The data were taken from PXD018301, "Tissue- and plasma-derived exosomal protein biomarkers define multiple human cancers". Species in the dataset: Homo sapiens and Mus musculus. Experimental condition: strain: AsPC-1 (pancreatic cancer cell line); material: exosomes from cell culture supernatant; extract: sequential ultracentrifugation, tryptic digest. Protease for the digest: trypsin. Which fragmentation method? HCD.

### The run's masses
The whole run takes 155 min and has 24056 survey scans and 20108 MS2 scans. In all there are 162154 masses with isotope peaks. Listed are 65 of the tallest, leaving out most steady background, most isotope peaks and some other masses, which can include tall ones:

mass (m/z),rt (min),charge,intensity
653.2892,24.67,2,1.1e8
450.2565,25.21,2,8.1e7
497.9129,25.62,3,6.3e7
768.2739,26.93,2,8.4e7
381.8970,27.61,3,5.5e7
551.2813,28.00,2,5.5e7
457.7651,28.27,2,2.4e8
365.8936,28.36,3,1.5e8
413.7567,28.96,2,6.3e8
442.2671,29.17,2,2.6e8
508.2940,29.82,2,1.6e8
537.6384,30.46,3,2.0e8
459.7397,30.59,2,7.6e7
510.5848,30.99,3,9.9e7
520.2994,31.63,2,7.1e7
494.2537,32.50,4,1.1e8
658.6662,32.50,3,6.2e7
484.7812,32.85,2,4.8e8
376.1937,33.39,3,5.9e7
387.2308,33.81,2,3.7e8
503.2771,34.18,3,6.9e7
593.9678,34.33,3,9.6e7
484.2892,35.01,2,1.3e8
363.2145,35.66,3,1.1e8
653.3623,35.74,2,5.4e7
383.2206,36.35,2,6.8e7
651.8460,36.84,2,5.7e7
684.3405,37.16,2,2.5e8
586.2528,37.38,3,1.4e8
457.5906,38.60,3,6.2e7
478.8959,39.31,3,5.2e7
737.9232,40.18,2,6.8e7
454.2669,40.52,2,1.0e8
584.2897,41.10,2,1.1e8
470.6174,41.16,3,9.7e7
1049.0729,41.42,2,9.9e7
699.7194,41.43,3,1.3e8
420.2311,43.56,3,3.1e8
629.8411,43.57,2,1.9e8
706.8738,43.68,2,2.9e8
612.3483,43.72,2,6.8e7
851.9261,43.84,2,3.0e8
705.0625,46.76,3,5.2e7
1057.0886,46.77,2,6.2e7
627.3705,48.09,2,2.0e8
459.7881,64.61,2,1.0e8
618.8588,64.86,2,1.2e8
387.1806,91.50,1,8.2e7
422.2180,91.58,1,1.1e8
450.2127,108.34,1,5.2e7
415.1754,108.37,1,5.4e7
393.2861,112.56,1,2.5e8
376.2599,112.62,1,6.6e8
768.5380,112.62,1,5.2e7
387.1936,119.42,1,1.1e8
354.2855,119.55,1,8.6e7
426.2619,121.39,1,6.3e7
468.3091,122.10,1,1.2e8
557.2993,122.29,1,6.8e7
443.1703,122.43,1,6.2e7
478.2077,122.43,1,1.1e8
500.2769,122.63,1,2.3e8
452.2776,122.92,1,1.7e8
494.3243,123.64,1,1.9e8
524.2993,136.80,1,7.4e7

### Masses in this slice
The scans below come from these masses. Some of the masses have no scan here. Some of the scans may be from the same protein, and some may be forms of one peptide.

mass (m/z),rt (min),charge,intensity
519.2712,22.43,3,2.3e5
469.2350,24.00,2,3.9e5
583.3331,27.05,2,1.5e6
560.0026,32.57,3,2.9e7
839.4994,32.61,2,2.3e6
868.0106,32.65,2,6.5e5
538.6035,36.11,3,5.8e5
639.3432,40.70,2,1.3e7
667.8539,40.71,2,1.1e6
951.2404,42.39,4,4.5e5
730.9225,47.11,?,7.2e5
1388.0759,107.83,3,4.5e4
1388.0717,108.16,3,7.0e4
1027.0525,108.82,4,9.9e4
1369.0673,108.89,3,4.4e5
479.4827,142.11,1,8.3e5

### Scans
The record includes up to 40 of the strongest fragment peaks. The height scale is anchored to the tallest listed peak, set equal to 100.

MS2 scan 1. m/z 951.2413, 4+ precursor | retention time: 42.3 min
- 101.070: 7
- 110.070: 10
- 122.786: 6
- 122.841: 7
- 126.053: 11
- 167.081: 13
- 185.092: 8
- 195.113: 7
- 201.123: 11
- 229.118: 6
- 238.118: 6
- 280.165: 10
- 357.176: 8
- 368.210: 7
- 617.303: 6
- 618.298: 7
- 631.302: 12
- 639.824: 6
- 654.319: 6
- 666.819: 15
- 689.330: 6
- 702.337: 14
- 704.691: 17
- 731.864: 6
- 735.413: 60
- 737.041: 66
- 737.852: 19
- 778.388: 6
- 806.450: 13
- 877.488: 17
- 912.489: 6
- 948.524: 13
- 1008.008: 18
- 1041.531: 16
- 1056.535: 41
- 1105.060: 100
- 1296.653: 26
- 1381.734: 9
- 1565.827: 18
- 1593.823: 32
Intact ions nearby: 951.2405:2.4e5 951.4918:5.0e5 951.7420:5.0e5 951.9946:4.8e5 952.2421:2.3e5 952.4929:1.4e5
Peak assignments: {"101.070": "imm. Q", "110.070": "imm. H", "167.081": "internal PS-H2O", "185.092": "internal PS", "195.113": "internal PP", "201.123": "a2", "229.118": "b2", "357.176": "b3", "368.210": "y7++", "639.824": "b12-H2O++", "654.319": "internal PPPAYQ", "704.691": "y22+++", "731.864": "b14-H2O++", "735.413": "y7", "737.041": "y23+++", "806.450": "y8", "877.488": "y9", "912.489": "b8", "948.524": "y10", "1008.008": "y21++", "1041.531": "b9", "1056.535": "y22++", "1105.060": "y23++", "1296.653": "b12", "1381.734": "y15", "1565.827": "a15", "1593.823": "b15"}
Peptide call: DLQQSIAREPSAPSIPPPAYQSSPAAGHAAAPPTPAPR - 90%
Source protein: Programmed cell death 6-interacting protein (Pdcd6ip, Q9WU78, Mus musculus)

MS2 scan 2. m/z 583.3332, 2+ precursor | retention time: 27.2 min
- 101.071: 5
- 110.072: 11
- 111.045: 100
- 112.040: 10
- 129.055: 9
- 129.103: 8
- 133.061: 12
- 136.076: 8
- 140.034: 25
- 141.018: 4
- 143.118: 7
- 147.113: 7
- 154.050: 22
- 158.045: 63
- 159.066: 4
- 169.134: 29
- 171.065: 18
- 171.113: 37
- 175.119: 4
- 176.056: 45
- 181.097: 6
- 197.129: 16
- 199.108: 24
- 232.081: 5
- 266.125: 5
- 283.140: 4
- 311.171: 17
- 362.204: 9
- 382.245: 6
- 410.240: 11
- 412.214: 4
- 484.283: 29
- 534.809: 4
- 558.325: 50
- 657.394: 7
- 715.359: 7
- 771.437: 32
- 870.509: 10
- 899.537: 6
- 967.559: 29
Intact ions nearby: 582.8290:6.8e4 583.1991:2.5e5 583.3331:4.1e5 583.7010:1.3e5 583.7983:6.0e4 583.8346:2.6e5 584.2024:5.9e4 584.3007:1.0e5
Peak assignments: {"101.071": "imm. Q", "129.103": "y1-H2O", "147.113": "y1", "171.113": "a2", "181.097": "b2-H2O", "199.108": "b2", "311.171": "internal PVN", "362.204": "y3", "410.240": "internal PVNV", "484.283": "y9++", "534.809": "y10++", "558.325": "y5", "657.394": "y6", "771.437": "y7", "870.509": "y8", "967.559": "y9"}
Peptide call: PTPVNVPVSQK - 99%
Source protein: Programmed cell death 6-interacting protein (Pdcd6ip, Q9WU78, Mus musculus)

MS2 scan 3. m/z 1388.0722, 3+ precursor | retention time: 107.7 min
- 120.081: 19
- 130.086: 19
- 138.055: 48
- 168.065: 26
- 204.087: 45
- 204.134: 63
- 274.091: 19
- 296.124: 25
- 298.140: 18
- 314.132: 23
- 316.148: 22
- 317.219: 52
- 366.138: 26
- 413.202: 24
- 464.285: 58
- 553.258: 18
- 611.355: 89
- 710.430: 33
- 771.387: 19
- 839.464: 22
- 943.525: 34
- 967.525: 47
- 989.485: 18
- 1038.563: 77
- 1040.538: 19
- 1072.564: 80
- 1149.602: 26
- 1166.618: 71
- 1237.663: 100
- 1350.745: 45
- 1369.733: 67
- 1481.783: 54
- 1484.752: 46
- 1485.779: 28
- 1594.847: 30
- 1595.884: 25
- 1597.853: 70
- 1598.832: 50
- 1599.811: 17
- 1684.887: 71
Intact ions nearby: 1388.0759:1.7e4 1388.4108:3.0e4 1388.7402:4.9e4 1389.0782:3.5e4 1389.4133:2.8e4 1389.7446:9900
Peak assignments: -
Peptide call: no reliable match

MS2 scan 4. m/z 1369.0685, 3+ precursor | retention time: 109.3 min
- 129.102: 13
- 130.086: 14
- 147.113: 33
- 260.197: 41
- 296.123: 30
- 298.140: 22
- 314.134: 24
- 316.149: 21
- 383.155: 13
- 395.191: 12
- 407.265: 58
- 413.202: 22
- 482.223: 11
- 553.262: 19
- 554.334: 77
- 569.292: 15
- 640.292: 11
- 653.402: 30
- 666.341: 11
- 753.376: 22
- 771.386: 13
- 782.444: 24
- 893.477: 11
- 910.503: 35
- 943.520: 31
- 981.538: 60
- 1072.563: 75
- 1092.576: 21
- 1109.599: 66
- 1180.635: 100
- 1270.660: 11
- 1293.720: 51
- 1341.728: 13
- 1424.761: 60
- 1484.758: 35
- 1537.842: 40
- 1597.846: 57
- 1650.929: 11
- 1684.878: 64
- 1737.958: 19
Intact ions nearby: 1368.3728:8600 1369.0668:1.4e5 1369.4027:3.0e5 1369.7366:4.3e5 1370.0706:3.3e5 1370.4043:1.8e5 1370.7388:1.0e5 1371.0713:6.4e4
Peak assignments: {"129.102": "y1-H2O", "130.086": "y1-NH3", "147.113": "y1", "260.197": "y2", "296.123": "internal PDT-H2O", "298.140": "b3-H2O", "314.134": "internal PDT", "316.149": "b3", "407.265": "y3", "413.202": "internal PTVD", "554.334": "y4", "569.292": "b6-H2O", "653.402": "y5", "782.444": "y6", "893.477": "y7-NH3", "910.503": "y7", "943.520": "b9", "981.538": "y8", "1072.563": "b10", "1092.576": "y9-NH3", "1109.599": "y9", "1180.635": "y10", "1270.660": "b12", "1293.720": "y11", "1424.761": "y12", "1484.758": "b14", "1537.842": "y13", "1597.846": "b15", "1650.929": "y14", "1684.878": "b16", "1737.958": "y15"}
Peptide call: DTVLSALSREPTVDISPDTVGTLSLIMLAQAQEVFFLK - 99%
Source protein: Programmed cell death 6-interacting protein (Pdcd6ip, Q9WU78, Mus musculus)

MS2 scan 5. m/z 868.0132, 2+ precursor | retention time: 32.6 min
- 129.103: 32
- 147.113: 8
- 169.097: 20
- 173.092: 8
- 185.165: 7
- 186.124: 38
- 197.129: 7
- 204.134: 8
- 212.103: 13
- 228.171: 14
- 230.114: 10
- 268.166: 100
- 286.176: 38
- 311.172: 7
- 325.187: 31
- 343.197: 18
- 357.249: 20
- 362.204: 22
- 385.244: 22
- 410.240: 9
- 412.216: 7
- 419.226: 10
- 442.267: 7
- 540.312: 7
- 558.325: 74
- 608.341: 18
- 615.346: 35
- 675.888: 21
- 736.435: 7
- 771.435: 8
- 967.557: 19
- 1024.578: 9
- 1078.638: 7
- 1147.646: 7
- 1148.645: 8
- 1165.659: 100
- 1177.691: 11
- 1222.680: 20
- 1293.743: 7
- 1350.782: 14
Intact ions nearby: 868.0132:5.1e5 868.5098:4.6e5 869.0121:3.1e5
Relative to scan 2, the neutral mass is about 569.36 Da heavier. Recurring here: scan 2's y1, y3, y5, y7 and y9.
Peak assignments: {"129.103": "y1-H2O", "147.113": "y1", "173.092": "b2", "197.129": "internal PV", "268.166": "b3-H2O", "286.176": "b3", "311.172": "internal PVN", "357.249": "a4", "362.204": "y3", "385.244": "b4", "410.240": "internal PVNV", "412.216": "internal TPVN", "540.312": "y5-H2O", "558.325": "y5", "608.341": "internal PTPVNV", "675.888": "y12++", "771.435": "y7", "967.557": "y9", "1147.646": "y11-H2O", "1148.645": "y11-H2O isotope", "1165.659": "y11", "1177.691": "b11", "1350.782": "y12"}
Peptide call: ATLVK[Carbamidomethyl]PTPVNVPVSQK - 65%; [Carbamidomethyl]-ATLVKPTPVNVPVSQK - 10%; another sequence or form - 25%
The site of the modification is ambiguous.
Source protein: Programmed cell death 6-interacting protein (Pdcd6ip, Q9WU78, Mus musculus), if the peptide is right

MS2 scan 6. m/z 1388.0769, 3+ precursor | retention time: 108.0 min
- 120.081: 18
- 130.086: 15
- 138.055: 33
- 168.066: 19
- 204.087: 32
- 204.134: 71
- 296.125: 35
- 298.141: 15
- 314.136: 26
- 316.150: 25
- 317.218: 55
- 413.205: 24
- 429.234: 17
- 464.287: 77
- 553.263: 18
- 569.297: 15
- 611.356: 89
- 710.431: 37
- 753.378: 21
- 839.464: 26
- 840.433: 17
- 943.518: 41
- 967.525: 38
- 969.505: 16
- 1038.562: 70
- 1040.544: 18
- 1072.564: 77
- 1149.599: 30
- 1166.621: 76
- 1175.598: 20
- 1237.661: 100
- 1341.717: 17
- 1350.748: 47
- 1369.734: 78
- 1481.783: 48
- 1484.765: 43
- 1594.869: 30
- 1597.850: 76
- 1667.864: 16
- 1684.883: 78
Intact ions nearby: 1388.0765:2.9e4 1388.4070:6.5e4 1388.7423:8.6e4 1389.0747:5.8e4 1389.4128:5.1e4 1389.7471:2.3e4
Peak assignments: -
Peptide call: unknown

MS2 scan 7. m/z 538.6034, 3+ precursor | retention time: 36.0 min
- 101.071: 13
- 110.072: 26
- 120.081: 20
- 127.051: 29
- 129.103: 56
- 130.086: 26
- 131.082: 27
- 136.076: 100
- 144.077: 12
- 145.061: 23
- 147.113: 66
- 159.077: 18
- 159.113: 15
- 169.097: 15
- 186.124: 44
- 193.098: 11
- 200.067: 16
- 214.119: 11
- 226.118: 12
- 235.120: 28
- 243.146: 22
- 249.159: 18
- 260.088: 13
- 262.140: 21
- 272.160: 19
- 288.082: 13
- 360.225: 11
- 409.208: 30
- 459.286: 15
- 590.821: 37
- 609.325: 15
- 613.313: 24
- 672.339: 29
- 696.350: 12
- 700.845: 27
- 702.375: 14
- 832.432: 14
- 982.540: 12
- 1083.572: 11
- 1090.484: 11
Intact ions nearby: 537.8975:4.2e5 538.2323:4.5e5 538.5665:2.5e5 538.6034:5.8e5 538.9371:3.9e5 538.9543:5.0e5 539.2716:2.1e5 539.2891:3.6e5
Peak assignments: {"129.103": "y1-H2O", "130.086": "y1-NH3", "136.076": "imm. Y", "147.113": "y1", "186.124": "a2", "214.119": "b2", "360.225": "y3", "700.845": "y11++"}
Peptide call: NVASRYD[Carbamidomethyl]EYVNVK - 20%; NVASRYDE[Carbamidomethyl]YVNVK - 15%; another sequence or form - 65%
The site of the modification is ambiguous.
Source protein: Programmed cell death 6-interacting protein (Pdcd6ip, Q9WU78, Mus musculus), if the peptide is right

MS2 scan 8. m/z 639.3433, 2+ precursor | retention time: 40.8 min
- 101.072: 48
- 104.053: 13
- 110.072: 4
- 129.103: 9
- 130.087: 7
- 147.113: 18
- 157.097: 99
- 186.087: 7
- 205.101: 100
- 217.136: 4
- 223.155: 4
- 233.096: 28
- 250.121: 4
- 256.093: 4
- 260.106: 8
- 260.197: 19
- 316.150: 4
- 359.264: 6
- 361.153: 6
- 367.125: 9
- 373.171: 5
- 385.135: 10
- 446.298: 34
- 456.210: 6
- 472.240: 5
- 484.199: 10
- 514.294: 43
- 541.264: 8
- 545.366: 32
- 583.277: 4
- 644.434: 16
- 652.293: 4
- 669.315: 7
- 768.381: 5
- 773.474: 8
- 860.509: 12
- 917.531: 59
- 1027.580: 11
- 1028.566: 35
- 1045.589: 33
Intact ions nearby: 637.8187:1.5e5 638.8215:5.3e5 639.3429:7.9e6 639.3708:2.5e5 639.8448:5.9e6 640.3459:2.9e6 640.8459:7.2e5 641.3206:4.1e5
Peak assignments: {"101.072": "imm. Q", "104.053": "imm. M", "129.103": "y1-H2O", "130.087": "y1-NH3", "147.113": "y1", "186.087": "internal QG", "205.101": "a2", "233.096": "b2", "260.106": "internal MQ", "260.197": "y2", "316.150": "internal SEV", "359.264": "y3", "361.153": "b3", "373.171": "internal GSEV", "446.298": "y4", "514.294": "y10-H2O++", "545.366": "y5", "644.434": "y6", "773.474": "y7", "860.509": "y8", "917.531": "y9", "1027.580": "y10-H2O", "1028.566": "y10-NH3", "1045.589": "y10"}
Peptide call: TMQGSEVVSVLK - 99%
Source protein: Programmed cell death 6-interacting protein (Pdcd6ip, Q9WU78, Mus musculus)

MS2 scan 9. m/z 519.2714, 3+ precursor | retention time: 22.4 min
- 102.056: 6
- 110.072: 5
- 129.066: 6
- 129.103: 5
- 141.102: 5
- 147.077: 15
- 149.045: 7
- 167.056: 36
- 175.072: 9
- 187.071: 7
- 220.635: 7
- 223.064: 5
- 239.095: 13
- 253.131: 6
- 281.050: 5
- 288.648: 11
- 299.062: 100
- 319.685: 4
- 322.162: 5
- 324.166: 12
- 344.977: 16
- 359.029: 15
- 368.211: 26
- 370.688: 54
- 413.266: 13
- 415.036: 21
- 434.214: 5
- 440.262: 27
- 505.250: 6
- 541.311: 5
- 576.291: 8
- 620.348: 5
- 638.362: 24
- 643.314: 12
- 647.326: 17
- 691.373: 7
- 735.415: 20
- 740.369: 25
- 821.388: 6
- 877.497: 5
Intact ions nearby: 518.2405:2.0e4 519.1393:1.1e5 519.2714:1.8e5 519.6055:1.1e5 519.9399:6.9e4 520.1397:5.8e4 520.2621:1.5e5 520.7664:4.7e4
Against scan 1, this peptide measures about 2246.14 Da lighter. Shared peaks include scan 1's y7, y7++ and y9.
Peak assignments: {"110.072": "imm. H", "147.077": "a2", "175.072": "b2", "220.635": "y4++", "319.685": "y6++", "368.211": "y7++", "434.214": "internal PAAGH", "440.262": "y4", "505.250": "internal PAAGHA", "541.311": "y5", "620.348": "y6-H2O", "638.362": "y6", "691.373": "y15++", "735.415": "y7", "821.388": "b10", "877.497": "y9"}
Peptide call: SSPAAGHAAAPPTPAPR - 90%
Source protein: Programmed cell death 6-interacting protein (Pdcd6ip, Q9WU78, Mus musculus)

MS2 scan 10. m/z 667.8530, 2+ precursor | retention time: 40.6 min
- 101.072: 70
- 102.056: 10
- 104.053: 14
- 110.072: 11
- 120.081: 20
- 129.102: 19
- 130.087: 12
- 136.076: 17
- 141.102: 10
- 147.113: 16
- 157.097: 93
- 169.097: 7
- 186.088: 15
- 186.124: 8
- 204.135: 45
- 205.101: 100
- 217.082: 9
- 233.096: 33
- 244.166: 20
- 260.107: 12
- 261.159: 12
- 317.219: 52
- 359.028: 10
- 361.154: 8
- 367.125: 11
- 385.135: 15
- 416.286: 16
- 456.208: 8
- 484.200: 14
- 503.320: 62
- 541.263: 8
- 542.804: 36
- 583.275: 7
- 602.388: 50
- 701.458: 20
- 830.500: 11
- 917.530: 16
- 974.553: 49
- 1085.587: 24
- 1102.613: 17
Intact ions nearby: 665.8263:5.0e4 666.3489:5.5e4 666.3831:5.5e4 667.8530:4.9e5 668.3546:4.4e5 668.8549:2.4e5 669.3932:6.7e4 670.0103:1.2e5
Peak assignments: -
Peptide call: no confident match

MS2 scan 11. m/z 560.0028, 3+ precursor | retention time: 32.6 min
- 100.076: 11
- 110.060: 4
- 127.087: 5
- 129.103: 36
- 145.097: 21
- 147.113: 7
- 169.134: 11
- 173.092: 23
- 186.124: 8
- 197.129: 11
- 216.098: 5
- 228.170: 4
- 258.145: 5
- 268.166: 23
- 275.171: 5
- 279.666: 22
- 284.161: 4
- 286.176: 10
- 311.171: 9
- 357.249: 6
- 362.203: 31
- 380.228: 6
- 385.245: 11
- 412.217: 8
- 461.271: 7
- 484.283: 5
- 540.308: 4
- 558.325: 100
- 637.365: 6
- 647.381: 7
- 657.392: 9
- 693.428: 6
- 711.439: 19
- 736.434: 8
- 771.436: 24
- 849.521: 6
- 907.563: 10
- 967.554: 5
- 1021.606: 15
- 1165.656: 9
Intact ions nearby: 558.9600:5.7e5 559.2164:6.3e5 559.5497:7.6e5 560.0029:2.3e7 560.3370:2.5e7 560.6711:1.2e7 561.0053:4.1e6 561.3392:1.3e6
Compared with scan 2, the neutral mass is about 512.33 Da heavier. The peaks in common include scan 2's y1, y3, y5, y6, y7, y9 and y9++. Shifted by that mass: that scan's b2 to 711.439 (b7 here).
Peak assignments: {"129.103": "y1-H2O", "145.097": "a2", "147.113": "y1", "169.134": "internal PV-CO", "173.092": "b2", "197.129": "internal PV", "216.098": "internal SQ", "228.170": "internal VK", "258.145": "y2-NH3", "268.166": "b3-H2O", "275.171": "y2", "279.666": "y5++", "284.161": "internal PVS", "286.176": "b3", "311.171": "internal PVN", "357.249": "a4", "362.203": "y3", "385.245": "b4", "412.217": "internal TPVN", "461.271": "y4", "484.283": "y9++", "558.325": "y5", "647.381": "y12++", "657.392": "y6", "693.428": "b7-H2O", "711.439": "b7", "771.436": "y7", "907.563": "b9", "967.554": "y9", "1021.606": "b10", "1165.656": "y11"}
Peptide call: ATLVKPTPVNVPVSQK - 99%
Source protein: Programmed cell death 6-interacting protein (Pdcd6ip, Q9WU78, Mus musculus)

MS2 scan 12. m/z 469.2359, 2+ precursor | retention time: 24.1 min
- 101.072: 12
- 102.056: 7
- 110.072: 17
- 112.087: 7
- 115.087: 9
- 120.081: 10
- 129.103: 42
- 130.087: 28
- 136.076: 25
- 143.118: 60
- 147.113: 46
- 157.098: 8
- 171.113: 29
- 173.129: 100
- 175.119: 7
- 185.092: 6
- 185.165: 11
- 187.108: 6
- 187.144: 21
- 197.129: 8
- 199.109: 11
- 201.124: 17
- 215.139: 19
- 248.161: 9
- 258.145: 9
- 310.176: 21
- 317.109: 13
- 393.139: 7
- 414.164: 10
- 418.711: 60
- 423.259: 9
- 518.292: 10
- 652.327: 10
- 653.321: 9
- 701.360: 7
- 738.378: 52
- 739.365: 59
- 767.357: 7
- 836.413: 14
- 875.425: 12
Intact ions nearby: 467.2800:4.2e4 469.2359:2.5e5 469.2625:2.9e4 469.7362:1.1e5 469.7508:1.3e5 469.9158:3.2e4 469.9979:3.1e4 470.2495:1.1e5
Peak assignments: {"129.103": "y1-H2O", "130.087": "y1-NH3", "136.076": "imm. Y", "147.113": "y1", "171.113": "a2", "199.109": "b2", "258.145": "a3", "310.176": "y2", "317.109": "internal SND", "414.164": "internal PSND", "418.711": "y7++", "423.259": "y3", "652.327": "y5", "739.365": "y6", "836.413": "y7"}
Peptide call: TPSNDLYK - 99%
Source protein: Programmed cell death 6-interacting protein (Pdcd6ip, Q9WU78, Mus musculus)

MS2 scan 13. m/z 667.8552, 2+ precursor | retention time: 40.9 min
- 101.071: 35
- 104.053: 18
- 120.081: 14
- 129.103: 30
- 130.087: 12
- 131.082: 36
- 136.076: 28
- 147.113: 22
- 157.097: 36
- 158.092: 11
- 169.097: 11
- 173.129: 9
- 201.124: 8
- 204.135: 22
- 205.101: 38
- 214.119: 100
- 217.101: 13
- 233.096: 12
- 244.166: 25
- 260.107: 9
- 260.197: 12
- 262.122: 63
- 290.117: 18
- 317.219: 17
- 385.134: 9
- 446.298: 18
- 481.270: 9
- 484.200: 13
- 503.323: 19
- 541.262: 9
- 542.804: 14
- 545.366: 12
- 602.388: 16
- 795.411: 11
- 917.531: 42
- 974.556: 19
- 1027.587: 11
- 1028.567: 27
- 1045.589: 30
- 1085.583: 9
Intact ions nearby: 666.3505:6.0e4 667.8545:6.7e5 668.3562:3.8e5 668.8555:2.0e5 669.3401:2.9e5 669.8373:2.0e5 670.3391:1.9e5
Peak assignments: {"101.071": "imm. Q", "104.053": "imm. M", "129.103": "y1-H2O", "130.087": "y1-NH3", "147.113": "y1", "260.197": "y2", "262.122": "a2", "290.117": "b2", "446.298": "y4", "545.366": "y5", "917.531": "y9", "1027.587": "y10-H2O", "1028.567": "y10-NH3", "1045.589": "y10"}
Peptide call: TM[Carbamidomethyl]QGSEVVSVLK - 45%; [Carbamidomethyl]-TMQGSEVVSVLK - 25%; another sequence or form - 30%
The site of the modification is ambiguous.
Source protein: Programmed cell death 6-interacting protein (Pdcd6ip, Q9WU78, Mus musculus), if the peptide is right

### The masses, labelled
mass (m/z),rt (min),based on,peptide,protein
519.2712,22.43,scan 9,SSPAAGHAAAPPTPAPR,Pdcd6ip
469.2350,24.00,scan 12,TPSNDLYK,Pdcd6ip
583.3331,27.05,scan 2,PTPVNVPVSQK,Pdcd6ip
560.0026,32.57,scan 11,ATLVKPTPVNVPVSQK,Pdcd6ip
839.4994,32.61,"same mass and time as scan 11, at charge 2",ATLVKPTPVNVPVSQK,Pdcd6ip
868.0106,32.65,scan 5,ATLVK[Carbamidomethyl]PTPVNVPVSQK (uncertain),"Pdcd6ip, if the peptide is right"
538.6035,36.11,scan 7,NVASRYD[Carbamidomethyl]EYVNVK (only a guess),"Pdcd6ip, if the peptide is right"
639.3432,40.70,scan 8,TMQGSEVVSVLK,Pdcd6ip
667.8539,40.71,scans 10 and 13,TM[Carbamidomethyl]QGSEVVSVLK (only a guess),"Pdcd6ip, if the peptide is right"
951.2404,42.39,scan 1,DLQQSIAREPSAPSIPPPAYQSSPAAGHAAAPPTPAPR,Pdcd6ip
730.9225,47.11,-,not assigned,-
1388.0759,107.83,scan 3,not assigned,-
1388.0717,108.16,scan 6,not assigned,-
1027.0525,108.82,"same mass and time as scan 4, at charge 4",DTVLSALSREPTVDISPDTVGTLSLIMLAQAQEVFFLK,Pdcd6ip
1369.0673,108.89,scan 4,DTVLSALSREPTVDISPDTVGTLSLIMLAQAQEVFFLK,Pdcd6ip
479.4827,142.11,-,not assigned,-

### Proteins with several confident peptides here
- Scans 1, 2, 4, 8, 9, 11 and 12: 7 peptides of Programmed cell death 6-interacting protein (Pdcd6ip, Q9WU78, Mus musculus). These scans cover residues 165-202, 335-350, 479-486, 542-553 and 708-745 of its 869 residues. Scans 5, 7 and 13 may belong here too.